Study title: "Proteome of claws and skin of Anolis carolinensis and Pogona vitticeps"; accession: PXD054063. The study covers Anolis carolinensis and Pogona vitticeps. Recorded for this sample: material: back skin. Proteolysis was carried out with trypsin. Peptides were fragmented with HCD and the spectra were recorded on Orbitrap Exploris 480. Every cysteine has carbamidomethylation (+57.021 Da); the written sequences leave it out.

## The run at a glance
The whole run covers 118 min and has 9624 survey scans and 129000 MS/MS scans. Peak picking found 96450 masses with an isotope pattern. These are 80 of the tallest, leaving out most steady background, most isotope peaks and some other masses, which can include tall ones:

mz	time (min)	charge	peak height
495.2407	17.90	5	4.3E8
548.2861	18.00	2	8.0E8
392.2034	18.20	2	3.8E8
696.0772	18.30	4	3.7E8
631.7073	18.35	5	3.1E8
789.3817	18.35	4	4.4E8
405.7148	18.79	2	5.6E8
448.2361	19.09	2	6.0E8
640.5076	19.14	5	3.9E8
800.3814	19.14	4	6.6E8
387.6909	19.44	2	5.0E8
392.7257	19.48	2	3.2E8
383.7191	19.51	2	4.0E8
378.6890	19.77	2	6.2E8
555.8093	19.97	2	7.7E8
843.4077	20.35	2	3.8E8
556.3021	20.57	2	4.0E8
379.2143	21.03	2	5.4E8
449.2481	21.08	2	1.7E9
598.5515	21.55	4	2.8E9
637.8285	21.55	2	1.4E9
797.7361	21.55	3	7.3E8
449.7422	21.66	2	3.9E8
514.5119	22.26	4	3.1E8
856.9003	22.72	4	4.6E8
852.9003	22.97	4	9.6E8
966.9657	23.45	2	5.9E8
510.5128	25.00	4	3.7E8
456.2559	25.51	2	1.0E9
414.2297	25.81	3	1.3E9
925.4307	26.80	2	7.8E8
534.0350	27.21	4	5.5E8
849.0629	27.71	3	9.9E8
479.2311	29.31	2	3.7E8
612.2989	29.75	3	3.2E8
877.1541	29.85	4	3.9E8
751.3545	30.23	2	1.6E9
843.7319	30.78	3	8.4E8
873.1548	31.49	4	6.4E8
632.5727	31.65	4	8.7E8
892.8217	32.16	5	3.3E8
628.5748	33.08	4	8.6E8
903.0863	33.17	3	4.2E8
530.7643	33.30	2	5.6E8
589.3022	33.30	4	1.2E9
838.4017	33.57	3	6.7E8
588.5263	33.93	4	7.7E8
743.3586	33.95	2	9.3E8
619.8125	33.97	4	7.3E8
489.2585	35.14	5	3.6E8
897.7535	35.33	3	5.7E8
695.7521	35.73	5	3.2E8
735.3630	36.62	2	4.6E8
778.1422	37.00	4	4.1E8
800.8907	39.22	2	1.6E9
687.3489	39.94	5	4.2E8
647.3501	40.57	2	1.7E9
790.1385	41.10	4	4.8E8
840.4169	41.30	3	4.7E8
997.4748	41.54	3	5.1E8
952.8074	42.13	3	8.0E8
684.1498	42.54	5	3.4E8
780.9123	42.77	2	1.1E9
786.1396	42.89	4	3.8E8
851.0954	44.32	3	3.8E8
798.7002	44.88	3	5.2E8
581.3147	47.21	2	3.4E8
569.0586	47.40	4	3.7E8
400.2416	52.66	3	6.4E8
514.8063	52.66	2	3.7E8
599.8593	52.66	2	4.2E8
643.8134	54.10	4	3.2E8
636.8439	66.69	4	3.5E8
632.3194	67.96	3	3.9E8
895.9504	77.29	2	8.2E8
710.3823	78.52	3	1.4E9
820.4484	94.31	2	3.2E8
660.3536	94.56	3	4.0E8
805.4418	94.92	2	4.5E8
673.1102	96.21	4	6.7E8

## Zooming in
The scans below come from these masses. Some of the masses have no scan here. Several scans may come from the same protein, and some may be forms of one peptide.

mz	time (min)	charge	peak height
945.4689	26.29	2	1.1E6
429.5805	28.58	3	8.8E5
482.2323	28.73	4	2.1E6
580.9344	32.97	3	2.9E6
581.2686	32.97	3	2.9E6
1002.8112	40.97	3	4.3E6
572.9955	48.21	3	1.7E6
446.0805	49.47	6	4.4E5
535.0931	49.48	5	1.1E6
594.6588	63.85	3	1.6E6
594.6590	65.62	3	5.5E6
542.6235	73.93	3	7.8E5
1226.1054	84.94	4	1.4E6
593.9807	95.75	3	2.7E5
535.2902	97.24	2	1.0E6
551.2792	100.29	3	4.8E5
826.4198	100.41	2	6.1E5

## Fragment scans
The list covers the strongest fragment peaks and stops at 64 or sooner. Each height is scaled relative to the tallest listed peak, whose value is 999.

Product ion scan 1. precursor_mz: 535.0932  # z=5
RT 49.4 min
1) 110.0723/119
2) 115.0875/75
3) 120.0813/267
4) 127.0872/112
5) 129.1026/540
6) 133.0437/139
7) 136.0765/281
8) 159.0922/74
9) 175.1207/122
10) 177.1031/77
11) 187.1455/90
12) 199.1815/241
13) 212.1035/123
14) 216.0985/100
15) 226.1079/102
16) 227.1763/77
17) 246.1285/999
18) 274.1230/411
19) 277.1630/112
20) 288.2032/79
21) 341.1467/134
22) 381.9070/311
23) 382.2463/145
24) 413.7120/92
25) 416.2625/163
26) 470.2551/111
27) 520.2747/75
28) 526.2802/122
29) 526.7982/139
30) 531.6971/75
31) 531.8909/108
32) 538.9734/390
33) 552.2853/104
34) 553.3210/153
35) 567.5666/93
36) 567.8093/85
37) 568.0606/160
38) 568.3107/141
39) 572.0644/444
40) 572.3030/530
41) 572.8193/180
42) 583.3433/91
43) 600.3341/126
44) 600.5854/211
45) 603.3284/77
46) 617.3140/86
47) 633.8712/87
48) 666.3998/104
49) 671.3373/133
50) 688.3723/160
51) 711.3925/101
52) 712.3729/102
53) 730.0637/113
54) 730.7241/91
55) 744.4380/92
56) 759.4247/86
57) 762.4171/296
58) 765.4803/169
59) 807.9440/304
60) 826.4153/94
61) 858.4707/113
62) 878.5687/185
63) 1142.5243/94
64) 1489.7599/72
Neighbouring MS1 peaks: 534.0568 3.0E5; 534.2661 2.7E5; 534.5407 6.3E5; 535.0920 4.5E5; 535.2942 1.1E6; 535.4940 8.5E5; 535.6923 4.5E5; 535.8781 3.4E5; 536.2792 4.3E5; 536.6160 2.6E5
Possible sequences:
#1 CIIPNETKTPGAMDHKLVLHQLR | 99%
Protein: Myosin-3 (LOC110075072, A0ABM5FM89)
Peak labels: y1+ (175.1207), y2+ (288.2032), y3+ (416.2625), y4+ (553.3210), y4++ (277.1630), y5+ (666.3998), y6+ (765.4803), y7+ (878.5687), y9+++ (381.9070), y13++ (759.4247), y14++ (807.9440), y14+++ (538.9734), y15++ (858.4707), y19+++ (730.0637), y20+++ (762.4171), b2+ (274.1230), b9-H2O++ (520.2747), a1+ (133.0437), a2+ (246.1285), internal-II-CO (199.1815), internal-PN (212.1035), internal-II (227.1763), internal-PNE (341.1467), internal-PNETKT (671.3373), immonium H (110.0723)

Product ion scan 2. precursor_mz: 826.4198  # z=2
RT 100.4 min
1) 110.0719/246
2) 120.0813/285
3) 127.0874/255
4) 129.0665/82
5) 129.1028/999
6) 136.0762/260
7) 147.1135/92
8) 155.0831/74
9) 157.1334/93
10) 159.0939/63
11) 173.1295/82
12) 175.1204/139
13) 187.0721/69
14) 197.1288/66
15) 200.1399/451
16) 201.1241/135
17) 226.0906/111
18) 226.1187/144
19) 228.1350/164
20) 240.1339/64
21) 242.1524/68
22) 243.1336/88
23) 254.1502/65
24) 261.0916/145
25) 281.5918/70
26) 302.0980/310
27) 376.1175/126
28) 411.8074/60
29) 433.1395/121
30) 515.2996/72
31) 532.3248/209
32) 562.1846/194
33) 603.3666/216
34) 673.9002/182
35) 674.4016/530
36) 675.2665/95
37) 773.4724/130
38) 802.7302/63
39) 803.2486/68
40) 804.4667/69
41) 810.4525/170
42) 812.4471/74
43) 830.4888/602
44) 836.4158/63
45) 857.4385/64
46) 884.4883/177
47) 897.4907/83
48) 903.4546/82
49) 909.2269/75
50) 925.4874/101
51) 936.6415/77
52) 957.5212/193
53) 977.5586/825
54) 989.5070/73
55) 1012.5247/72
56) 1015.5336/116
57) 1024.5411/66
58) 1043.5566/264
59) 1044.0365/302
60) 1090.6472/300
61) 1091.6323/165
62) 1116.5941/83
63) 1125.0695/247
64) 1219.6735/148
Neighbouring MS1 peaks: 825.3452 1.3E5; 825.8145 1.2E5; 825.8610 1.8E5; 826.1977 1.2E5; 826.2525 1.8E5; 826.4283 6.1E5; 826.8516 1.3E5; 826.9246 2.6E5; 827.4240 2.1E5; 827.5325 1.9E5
Possible sequences:
#1 DADMEIFGVAAPFLR | 99%
Protein: Myosin-3 (LOC110075072, A0ABM5FM89)
Peak labels: y1+ (175.1204), y4+ (532.3248), y5+ (603.3666), y6+ (674.4016), y7+ (773.4724), y8+ (830.4888), y9+ (977.5586), y10+ (1090.6472), y11+ (1219.6735), b2+ (187.0721), b3+ (302.0980), b4+ (433.1395), b5+ (562.1846), b6+ (675.2665), y4-NH3+ (515.2996), internal-GVA (228.1350), internal-AAP (240.1339), internal-VAA (242.1524), internal-DME (376.1175), immonium F (120.0813)

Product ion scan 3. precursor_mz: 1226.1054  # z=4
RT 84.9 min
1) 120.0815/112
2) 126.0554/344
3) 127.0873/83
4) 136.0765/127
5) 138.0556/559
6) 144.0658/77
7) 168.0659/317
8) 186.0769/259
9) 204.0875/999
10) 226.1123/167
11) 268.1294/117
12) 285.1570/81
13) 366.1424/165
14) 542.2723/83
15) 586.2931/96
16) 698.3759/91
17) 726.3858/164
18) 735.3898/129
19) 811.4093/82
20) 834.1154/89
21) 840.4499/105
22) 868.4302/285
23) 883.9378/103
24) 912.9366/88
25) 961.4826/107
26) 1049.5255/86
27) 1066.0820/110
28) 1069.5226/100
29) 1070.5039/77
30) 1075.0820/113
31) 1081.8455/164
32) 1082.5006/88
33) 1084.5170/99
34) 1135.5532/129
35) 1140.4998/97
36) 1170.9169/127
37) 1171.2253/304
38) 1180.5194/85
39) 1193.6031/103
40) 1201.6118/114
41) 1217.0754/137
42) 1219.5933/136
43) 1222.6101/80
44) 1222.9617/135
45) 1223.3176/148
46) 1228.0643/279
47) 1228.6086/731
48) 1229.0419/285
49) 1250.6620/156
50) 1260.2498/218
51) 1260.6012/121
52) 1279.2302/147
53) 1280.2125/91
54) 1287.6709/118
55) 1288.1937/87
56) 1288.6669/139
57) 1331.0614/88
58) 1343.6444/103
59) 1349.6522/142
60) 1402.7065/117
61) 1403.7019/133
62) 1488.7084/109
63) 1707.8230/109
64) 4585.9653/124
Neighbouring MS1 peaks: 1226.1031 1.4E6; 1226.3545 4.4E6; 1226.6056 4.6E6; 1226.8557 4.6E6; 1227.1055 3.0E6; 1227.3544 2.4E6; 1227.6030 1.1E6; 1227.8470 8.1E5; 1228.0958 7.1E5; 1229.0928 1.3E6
Possible sequences: no peptide assigned

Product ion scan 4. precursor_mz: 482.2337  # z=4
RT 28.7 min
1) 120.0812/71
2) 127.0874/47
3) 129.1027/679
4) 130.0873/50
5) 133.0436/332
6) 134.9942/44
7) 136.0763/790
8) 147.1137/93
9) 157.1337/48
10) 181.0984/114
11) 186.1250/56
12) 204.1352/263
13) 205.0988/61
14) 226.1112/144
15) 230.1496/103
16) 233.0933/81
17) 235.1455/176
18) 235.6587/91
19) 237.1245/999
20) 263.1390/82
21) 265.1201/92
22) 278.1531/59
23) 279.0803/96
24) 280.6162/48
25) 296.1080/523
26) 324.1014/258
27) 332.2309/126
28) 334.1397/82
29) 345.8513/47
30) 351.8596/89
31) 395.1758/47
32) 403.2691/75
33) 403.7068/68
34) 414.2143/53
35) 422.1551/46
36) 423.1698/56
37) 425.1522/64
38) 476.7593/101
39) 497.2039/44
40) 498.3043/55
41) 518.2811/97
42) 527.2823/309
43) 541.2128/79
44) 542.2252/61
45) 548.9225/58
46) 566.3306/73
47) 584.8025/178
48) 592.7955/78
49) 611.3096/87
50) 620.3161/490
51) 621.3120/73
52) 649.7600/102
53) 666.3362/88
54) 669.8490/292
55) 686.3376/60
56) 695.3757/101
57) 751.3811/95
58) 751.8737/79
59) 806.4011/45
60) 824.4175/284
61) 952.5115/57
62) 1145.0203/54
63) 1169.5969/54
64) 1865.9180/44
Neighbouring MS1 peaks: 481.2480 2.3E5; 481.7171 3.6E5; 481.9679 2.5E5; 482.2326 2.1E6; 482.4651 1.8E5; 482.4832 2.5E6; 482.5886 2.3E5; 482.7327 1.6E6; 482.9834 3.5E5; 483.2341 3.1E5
Possible sequences:
#1 TYCYVADTKEEYAKGK | 99%
Protein: Myosin-3 (LOC110075072, A0ABM5FM89)
Peak labels: y1+ (147.1137), y2+ (204.1352), y3+ (332.2309), y4+ (403.2691), y5+ (566.3306), y6+ (695.3757), y7+ (824.4175), y8+ (952.5115), y8++ (476.7593), y9++ (527.2823), y9+++ (351.8596), y10++ (584.8025), y11++ (620.3161), y12++ (669.8490), y13++ (751.3811), b2+ (265.1201), b3+ (425.1522), y1-H2O+ (129.1027), y1-NH3+ (130.0873), y2-H2O+ (186.1250), y7-H2O+ (806.4011), y7-H2O++ (403.7068), y9-H2O++ (518.2811), y11-H2O++ (611.3096), a2+ (237.1245), internal-TK (230.1496), internal-YV-CO (235.1455), internal-YV (263.1390), internal-YC-CO (296.1080), internal-YC (324.1014), internal-EEY (422.1551), internal-CYV (423.1698), immonium C(cam) (133.0436), immonium Y (136.0763)

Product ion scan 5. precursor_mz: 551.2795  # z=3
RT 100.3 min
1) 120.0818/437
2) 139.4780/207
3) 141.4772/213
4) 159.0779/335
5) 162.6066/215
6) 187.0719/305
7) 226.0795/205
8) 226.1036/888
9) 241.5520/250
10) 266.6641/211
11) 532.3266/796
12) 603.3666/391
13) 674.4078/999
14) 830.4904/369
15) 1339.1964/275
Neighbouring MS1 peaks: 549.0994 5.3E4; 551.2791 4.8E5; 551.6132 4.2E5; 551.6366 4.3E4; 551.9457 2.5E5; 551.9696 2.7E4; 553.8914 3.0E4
The same neutral mass as scan 2, at another charge and at about the same time. Recurring here: scan 2's b2+, y4+, y5+, y6+ and y8+.
Possible sequences:
#1 DADMEIFGVAAPFLR | 90%
Protein: Myosin-3 (LOC110075072, A0ABM5FM89)
Peak labels: y4+ (532.3266), y4++ (266.6641), y5+ (603.3666), y6+ (674.4078), y8+ (830.4904), b2+ (187.0719), a2+ (159.0779), immonium F (120.0818)

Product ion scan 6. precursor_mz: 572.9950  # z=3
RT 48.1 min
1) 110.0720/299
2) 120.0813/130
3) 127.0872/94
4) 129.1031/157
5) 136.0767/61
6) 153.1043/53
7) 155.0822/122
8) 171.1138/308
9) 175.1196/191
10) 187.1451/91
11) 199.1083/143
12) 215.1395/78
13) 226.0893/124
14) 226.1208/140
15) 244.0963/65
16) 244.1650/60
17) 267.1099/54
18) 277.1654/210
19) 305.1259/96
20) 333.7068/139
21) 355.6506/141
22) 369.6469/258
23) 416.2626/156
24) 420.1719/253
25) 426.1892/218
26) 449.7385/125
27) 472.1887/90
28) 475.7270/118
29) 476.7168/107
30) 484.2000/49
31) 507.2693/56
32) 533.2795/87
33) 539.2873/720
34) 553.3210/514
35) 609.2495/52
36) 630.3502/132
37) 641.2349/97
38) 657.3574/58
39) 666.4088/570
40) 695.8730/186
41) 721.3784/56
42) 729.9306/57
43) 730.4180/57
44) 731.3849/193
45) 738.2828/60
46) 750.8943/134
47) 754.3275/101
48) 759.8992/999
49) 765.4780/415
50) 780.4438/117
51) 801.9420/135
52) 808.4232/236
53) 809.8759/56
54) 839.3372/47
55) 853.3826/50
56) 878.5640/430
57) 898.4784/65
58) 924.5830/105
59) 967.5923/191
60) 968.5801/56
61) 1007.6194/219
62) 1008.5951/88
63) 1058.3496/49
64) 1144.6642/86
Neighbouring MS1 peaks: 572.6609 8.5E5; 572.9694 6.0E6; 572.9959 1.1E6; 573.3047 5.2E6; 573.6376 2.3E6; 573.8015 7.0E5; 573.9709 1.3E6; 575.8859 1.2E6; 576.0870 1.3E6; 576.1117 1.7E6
Possible sequences:
#1 TPGAMDHKLVLHQLR selected as M+1 | 90%
Protein: Myosin-3 (LOC110075072, A0ABM5FM89)
Peak labels: y1+ (175.1196), y3+ (416.2626), y4+ (553.3210), y4++ (277.1654), y5+ (666.4088), y5++ (333.7068), y6+ (765.4780), y7+ (878.5640), b2+ (199.1083), b7++ (355.6506), a2+ (171.1138), internal-PGA (226.1208), internal-PGAMD (472.1887), internal-PGAMDH (609.2495), immonium H (110.0720)

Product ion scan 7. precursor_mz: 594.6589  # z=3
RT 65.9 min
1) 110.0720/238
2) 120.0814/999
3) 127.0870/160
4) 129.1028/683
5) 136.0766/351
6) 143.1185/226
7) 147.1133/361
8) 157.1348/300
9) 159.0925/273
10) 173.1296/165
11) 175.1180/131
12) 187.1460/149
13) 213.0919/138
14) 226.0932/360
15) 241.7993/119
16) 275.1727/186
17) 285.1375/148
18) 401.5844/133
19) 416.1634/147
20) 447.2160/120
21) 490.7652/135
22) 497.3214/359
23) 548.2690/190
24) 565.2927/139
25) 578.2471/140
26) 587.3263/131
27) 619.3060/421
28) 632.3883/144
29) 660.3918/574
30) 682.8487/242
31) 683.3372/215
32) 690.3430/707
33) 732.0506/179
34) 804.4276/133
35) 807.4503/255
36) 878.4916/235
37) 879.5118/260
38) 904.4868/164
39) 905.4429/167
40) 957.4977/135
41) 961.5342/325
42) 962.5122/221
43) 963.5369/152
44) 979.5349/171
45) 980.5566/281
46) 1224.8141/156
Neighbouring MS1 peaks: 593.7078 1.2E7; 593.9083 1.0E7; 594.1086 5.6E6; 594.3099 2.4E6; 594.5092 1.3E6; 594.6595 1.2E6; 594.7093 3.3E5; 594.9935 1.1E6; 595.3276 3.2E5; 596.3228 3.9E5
Possible sequences:
#1 RVIQYFATIAATGDGAK | 99%
Protein: Myosin-3 (LOC110075072, A0ABM5FM89)
Peak labels: y1+ (147.1133), y3+ (275.1727), y5+ (447.2160), y6+ (548.2690), y7+ (619.3060), y8+ (690.3430), b4+ (497.3214), b5+ (660.3918), b6+ (807.4503), b7+ (878.4916), b8+ (979.5349), y1-H2O+ (129.1028), y11-H2O+ (957.4977), y16-H2O++ (804.4276), b8-H2O+ (961.5342), b8-NH3+ (962.5122), a5+ (632.3883), immonium F (120.0814), immonium Y (136.0766)

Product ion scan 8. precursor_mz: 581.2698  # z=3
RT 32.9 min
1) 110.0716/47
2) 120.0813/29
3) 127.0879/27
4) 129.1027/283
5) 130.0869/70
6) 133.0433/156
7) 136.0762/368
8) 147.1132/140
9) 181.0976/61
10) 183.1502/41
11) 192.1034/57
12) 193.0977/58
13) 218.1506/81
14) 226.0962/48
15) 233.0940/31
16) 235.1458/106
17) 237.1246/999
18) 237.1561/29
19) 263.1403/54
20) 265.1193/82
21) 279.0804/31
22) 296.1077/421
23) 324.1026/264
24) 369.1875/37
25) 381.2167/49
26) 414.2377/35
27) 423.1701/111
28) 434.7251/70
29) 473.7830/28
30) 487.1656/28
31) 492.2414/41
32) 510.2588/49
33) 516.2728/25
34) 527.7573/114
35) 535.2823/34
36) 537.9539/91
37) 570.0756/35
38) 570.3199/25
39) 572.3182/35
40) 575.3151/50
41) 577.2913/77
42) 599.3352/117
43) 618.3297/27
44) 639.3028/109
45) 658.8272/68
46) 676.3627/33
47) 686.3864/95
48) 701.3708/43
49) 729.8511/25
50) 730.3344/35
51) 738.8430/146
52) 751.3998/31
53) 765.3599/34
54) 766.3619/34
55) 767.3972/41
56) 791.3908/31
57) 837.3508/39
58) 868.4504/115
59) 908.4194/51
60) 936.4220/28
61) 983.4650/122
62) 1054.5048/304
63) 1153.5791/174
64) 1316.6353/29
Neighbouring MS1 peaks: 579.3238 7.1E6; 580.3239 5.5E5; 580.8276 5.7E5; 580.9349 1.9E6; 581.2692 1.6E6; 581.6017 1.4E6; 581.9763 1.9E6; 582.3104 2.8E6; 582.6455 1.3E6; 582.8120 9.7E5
Possible sequences:
#1 TYCYVADTKEEYAK selected as M+1 | 99%
Protein: Myosin-3 (LOC110075072, A0ABM5FM89)
Peak labels: y1+ (147.1132), y2+ (218.1506), y3+ (381.2167), y4+ (510.2588), y5+ (639.3028), y6+ (767.3972), y7+ (868.4504), y7++ (434.7251), y8+ (983.4650), y8++ (492.2414), y9+ (1054.5048), y9++ (527.7573), y10+ (1153.5791), y10++ (577.2913), y11+ (1316.6353), y11++ (658.8272), y12++ (738.8430), b2+ (265.1193), y1-H2O+ (129.1027), y1-NH3+ (130.0869), y12-NH3++ (730.3344), a2+ (237.1246), internal-YV-CO (235.1458), internal-YV (263.1403), internal-YC-CO (296.1077), internal-YC (324.1026), internal-CYV (423.1701), internal-YCY (487.1656), immonium C(cam) (133.0433), immonium Y (136.0762)

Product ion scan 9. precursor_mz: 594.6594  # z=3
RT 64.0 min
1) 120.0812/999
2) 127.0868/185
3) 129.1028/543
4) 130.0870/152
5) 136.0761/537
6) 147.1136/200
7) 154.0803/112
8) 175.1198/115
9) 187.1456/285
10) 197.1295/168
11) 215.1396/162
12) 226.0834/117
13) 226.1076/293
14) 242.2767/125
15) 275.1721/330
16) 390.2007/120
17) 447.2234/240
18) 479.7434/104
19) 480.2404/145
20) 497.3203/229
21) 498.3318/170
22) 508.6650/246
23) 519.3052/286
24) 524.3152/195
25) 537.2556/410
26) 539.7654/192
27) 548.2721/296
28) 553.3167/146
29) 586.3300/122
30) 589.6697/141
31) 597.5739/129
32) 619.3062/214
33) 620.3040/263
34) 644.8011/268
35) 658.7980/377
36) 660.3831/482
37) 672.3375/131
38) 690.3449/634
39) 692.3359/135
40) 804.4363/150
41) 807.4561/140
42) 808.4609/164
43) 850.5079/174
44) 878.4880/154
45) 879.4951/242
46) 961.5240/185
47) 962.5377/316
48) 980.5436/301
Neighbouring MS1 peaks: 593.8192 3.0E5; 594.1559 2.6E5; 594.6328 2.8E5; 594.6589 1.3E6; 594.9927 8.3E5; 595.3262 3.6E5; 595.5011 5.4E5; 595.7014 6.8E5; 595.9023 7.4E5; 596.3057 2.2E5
Same precursor as scan 7, but 2 min earlier. The peaks in common include scan 7's b6+, b7+, y1+, y3+, y5+, y6+, y7+ and y8+.
Possible sequences:
#1 RVIQYFATIAATGDGAK | 99%
Protein: Myosin-3 (LOC110075072, A0ABM5FM89)
Peak labels: y1+ (147.1136), y3+ (275.1721), y4+ (390.2007), y5+ (447.2234), y6+ (548.2721), y7+ (619.3062), y8+ (690.3449), b4+ (497.3203), b5+ (660.3831), b6+ (807.4561), b7+ (878.4880), y1-H2O+ (129.1028), y1-NH3+ (130.0870), y8-H2O+ (672.3375), y11-NH3++ (479.7434), y16-H2O++ (804.4363), b8-H2O+ (961.5240), internal-TI-CO (187.1456), internal-TI-H2O (197.1295), internal-TI (215.1396), immonium F (120.0812), immonium Y (136.0761)

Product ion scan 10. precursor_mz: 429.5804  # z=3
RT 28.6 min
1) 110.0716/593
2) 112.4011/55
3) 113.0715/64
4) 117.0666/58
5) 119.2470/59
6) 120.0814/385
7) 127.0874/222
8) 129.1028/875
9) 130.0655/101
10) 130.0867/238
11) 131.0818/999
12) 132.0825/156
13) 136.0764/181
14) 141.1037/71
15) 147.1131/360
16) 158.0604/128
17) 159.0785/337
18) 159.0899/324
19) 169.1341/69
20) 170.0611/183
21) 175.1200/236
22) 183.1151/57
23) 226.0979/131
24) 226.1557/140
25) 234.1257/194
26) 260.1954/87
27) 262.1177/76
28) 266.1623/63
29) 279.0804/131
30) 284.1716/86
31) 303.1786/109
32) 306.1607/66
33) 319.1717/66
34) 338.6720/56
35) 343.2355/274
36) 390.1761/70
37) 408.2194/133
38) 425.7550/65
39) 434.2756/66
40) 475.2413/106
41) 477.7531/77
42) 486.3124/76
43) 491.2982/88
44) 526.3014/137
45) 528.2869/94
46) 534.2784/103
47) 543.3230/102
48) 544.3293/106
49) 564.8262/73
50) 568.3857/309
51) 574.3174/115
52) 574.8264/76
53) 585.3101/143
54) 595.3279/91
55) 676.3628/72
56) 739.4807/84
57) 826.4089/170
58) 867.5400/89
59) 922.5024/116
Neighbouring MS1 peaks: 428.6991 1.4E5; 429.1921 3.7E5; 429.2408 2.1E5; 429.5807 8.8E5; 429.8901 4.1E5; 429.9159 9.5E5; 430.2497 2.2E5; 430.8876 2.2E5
Possible sequences:
#1 SANFQK[+43.0058]PKPVK | 85%
Protein: Myosin-3 (LOC110075072, A0ABM5FM89)
Peak labels: y1+ (147.1131), y3+ (343.2355), y5+ (568.3857), y6+ (739.4807), y7+ (867.5400), y7++ (434.2756), y9++ (564.8262), b2+ (159.0785), y1-H2O+ (129.1028), y1-NH3+ (130.0867), y7-NH3++ (425.7550), a2+ (131.0818), internal-NFQ (390.1761), immonium F (120.0814)

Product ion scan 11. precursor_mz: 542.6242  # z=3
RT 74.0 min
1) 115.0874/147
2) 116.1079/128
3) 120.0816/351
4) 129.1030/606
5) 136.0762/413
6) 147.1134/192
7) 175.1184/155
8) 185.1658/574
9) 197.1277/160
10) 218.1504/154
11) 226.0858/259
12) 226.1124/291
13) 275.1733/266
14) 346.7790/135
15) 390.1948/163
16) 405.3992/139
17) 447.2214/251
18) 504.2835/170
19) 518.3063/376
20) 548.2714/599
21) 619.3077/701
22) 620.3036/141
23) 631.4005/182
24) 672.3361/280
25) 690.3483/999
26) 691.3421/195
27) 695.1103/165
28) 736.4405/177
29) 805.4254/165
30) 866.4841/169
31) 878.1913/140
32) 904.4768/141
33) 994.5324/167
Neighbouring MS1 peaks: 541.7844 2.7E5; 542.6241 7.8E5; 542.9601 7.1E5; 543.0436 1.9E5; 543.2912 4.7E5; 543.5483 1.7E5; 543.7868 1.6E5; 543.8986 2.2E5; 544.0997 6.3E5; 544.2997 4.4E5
Compared with scan 7, this peptide measures about 156.10 Da lighter. Recurring here: scan 7's y1+, y3+, y5+, y6+, y7+ and y8+. Shifted by that mass: that scan's b5+ to 504.2835 (b4+ here).
Possible sequences:
#1 VIQYFATIAATGDGAK | 99%
Protein: Myosin-3 (LOC110075072, A0ABM5FM89)
Peak labels: y1+ (147.1134), y2+ (218.1504), y3+ (275.1733), y5+ (447.2214), y6+ (548.2714), y7+ (619.3077), y8+ (690.3483), y10+ (904.4768), b4+ (504.2835), y1-H2O+ (129.1030), y8-H2O+ (672.3361), b7-H2O+ (805.4254), a2+ (185.1658), immonium F (120.0816), immonium Y (136.0762)

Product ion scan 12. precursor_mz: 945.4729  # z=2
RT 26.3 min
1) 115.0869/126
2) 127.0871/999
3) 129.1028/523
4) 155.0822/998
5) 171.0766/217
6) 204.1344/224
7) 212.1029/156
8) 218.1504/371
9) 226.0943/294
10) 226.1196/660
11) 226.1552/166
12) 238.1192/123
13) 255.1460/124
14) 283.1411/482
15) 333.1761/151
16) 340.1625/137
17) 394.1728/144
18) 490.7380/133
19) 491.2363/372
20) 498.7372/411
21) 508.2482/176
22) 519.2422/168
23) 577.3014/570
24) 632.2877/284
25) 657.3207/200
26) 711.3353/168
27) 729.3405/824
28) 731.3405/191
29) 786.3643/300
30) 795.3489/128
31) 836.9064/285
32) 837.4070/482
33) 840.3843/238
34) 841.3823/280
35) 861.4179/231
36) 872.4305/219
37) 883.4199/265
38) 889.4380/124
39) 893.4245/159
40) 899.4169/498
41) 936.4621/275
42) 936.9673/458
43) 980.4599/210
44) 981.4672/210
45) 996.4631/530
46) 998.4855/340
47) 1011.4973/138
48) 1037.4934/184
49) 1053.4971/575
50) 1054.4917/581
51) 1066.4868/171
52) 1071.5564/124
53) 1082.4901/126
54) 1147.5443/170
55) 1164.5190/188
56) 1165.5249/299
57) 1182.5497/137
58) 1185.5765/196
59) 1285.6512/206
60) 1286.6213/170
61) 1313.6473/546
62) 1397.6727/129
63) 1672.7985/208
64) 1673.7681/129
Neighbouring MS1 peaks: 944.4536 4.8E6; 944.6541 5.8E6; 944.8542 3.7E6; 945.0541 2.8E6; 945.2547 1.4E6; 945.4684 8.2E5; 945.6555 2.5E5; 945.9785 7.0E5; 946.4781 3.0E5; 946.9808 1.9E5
Possible sequences:
#1 SEKERIEAQNQPFDAK | 90%
Protein: Myosin-3 (LOC110075072, A0ABM5FM89)
Peak labels: y2+ (218.1504), y3+ (333.1761), y5+ (577.3014), y10+ (1147.5443), b7+ (872.4305), b9+ (1071.5564), b10+ (1185.5765), b11+ (1313.6473), b11++ (657.3207), b14+ (1672.7985), b14++ (836.9064), y1-H2O+ (129.1028), y15-NH3++ (893.4245), a11+ (1285.6512), prec-H2O++ (936.4621), prec-NH3++ (936.9673), internal-NQP (340.1625), b14++ iso1 (837.4070)

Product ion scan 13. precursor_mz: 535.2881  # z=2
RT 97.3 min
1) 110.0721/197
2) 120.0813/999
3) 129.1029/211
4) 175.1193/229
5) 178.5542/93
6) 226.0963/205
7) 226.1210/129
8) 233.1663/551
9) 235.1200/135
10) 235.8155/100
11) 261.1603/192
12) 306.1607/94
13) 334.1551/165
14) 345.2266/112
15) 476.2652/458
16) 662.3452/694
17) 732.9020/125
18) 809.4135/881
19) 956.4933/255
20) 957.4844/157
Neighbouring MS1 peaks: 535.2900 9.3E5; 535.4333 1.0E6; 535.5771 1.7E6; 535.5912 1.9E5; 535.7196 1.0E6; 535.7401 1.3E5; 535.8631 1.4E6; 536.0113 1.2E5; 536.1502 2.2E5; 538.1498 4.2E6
Possible sequences:
#1 LFFWMVAR | 99%
Protein: Myosin-3 (LOC110075072, A0ABM5FM89)
Peak labels: y1+ (175.1193), y3+ (345.2266), y4+ (476.2652), y5+ (662.3452), y6+ (809.4135), b2+ (261.1603), a2+ (233.1663), internal-FW-CO (306.1607), internal-FW (334.1551), immonium F (120.0813)

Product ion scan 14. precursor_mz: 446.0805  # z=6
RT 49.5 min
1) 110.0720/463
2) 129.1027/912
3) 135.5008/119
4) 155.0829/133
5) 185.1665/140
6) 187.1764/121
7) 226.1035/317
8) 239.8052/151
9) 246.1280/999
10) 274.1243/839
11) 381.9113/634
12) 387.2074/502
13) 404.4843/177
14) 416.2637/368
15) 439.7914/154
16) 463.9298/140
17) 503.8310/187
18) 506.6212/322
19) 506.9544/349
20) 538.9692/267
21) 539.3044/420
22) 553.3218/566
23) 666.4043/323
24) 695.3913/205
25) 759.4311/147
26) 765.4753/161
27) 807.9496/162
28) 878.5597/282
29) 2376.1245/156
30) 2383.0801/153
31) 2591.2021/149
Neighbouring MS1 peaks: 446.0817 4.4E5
The same neutral mass as scan 1, in a different charge state and at about the same time. The peaks in common include scan 1's y4+, y5+, y6+, y7+, y9+++, y13++, y14++ and y14+++.
Possible sequences:
#1 CIIPNETKTPGAMDHKLVLHQLR | 99%
Protein: Myosin-3 (LOC110075072, A0ABM5FM89)
Peak labels: y3+ (416.2637), y4+ (553.3218), y5+ (666.4043), y6+ (765.4753), y7+ (878.5597), y8++ (503.8310), y9+++ (381.9113), y11++ (695.3913), y11+++ (463.9298), y13++ (759.4311), y13+++ (506.6212), y14++ (807.9496), y14+++ (538.9692), b2+ (274.1243), b3+ (387.2074), a2+ (246.1280), internal-PG (155.0829), immonium H (110.0720), y13+++ iso1 (506.9544), y14+++ iso1 (539.3044)

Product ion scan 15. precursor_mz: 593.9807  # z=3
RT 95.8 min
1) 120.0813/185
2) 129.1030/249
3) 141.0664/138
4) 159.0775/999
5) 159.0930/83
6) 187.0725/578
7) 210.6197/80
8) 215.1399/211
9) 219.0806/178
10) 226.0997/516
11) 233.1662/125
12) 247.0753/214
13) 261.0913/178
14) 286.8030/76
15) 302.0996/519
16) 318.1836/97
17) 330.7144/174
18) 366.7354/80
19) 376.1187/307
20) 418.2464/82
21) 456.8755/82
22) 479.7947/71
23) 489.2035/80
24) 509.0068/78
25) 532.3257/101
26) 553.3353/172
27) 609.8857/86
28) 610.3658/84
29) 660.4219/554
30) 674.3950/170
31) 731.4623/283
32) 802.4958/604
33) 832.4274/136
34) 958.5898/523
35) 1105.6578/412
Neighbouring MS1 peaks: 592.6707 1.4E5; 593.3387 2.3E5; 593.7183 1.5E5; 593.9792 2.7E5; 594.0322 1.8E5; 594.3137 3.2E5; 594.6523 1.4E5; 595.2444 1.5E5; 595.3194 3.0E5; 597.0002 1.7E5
Relative to scan 2, this peptide measures about 128.10 Da heavier. Shared peaks include scan 2's b2+ and b3+. Shifted by that mass: that scan's y4+ to 660.4219 (y5+ here), y5+ to 731.4623 (y6+ here), y6+ to 802.4958 (y7+ here), y8+ to 958.5898 (y9+ here), y9+ to 1105.6578 (y10+ here).
Possible sequences:
#1 DADMEIFGVAAPFLRK | 99%
Protein: Myosin-3 (LOC110075072, A0ABM5FM89)
Peak labels: y5+ (660.4219), y5++ (330.7144), y6+ (731.4623), y7+ (802.4958), y9+ (958.5898), y9++ (479.7947), y10+ (1105.6578), y10++ (553.3353), y12++ (674.3950), b2+ (187.0725), b3+ (302.0996), y1-H2O+ (129.1030), a2+ (159.0775), internal-DM-CO (219.0806), internal-DM (247.0753), internal-ME (261.0913), internal-IFG (318.1836), internal-DME (376.1187), internal-DMEI (489.2035), immonium F (120.0813)

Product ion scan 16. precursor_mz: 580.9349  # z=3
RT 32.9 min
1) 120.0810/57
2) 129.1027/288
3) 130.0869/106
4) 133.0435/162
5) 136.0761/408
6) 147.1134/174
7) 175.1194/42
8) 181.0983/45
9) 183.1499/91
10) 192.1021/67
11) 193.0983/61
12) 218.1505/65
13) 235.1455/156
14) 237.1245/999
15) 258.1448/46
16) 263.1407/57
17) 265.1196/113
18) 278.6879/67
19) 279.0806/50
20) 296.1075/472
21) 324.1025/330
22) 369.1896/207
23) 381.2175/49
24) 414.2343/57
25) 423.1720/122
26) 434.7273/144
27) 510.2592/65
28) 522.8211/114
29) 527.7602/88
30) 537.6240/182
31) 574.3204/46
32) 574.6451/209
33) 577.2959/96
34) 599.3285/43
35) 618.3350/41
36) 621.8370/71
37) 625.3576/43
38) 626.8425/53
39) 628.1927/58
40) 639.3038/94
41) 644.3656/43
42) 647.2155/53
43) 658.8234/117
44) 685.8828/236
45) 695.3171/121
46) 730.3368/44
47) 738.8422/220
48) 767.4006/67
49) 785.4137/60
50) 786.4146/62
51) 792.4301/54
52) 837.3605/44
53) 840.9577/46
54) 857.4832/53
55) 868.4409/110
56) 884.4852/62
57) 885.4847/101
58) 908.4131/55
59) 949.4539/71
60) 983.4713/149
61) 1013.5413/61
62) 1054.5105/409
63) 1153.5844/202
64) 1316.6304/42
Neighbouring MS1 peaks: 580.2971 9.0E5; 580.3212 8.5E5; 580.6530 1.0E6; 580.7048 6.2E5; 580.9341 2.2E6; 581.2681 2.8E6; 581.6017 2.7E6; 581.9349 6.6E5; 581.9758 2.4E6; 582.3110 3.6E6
Against scan 4, the neutral mass is about 185.12 Da lighter. Recurring here: scan 4's b2+ and y1+. Moved by the same mass: that scan's y4+ to 218.1505 (y2+ here), y5+ to 381.2175 (y3+ here), y6+ to 510.2592 (y4+ here), y7+ to 639.3038 (y5+ here), y8+ to 767.4006 (y6+ here).
Possible sequences:
#1 TYCYVADTKEEYAK | 99%
Protein: Myosin-3 (LOC110075072, A0ABM5FM89)
Peak labels: y1+ (147.1134), y2+ (218.1505), y3+ (381.2175), y4+ (510.2592), y5+ (639.3038), y6+ (767.4006), y7+ (868.4409), y7++ (434.7273), y8+ (983.4713), y9+ (1054.5105), y9++ (527.7602), y10+ (1153.5844), y10++ (577.2959), y11+ (1316.6304), y11++ (658.8234), y12++ (738.8422), b2+ (265.1196), y1-H2O+ (129.1027), y1-NH3+ (130.0869), y12-NH3++ (730.3368), a2+ (237.1245), internal-YV-CO (235.1455), internal-KE (258.1448), internal-YV (263.1407), internal-YC-CO (296.1075), internal-YC (324.1025), internal-CYV (423.1720), immonium C(cam) (133.0435), immonium Y (136.0761)

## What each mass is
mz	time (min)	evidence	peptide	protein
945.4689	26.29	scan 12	SEKERIEAQNQPFDAK	Myosin-3 (A0ABM5FM89)
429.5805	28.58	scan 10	SANFQK[+43.0058]PKPVK	Myosin-3 (A0ABM5FM89)
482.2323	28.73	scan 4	TYCYVADTKEEYAKGK	Myosin-3 (A0ABM5FM89)
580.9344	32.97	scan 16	TYCYVADTKEEYAK	Myosin-3 (A0ABM5FM89)
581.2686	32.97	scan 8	TYCYVADTKEEYAK selected as M+1	Myosin-3 (A0ABM5FM89)
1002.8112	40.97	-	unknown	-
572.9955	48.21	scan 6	TPGAMDHKLVLHQLR selected as M+1	Myosin-3 (A0ABM5FM89)
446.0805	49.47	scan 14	CIIPNETKTPGAMDHKLVLHQLR	Myosin-3 (A0ABM5FM89)
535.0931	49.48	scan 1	CIIPNETKTPGAMDHKLVLHQLR	Myosin-3 (A0ABM5FM89)
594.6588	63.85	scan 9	RVIQYFATIAATGDGAK	Myosin-3 (A0ABM5FM89)
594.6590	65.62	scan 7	RVIQYFATIAATGDGAK	Myosin-3 (A0ABM5FM89)
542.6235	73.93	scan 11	VIQYFATIAATGDGAK	Myosin-3 (A0ABM5FM89)
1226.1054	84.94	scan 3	unknown	-
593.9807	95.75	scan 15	DADMEIFGVAAPFLRK	Myosin-3 (A0ABM5FM89)
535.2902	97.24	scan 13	LFFWMVAR	Myosin-3 (A0ABM5FM89)
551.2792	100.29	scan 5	DADMEIFGVAAPFLR	Myosin-3 (A0ABM5FM89)
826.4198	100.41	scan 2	DADMEIFGVAAPFLR	Myosin-3 (A0ABM5FM89)

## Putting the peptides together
- Scans 1, 2, 4, 5, 6, 7, 8, 9, 10, 11, 12, 13, 14, 15 and 16: 11 peptides of Myosin-3 (LOC110075072, A0ABM5FM89). These scans cover residues 37-84, 224-240, 471-478, 596-606 and 711-733 of its 1977 residues.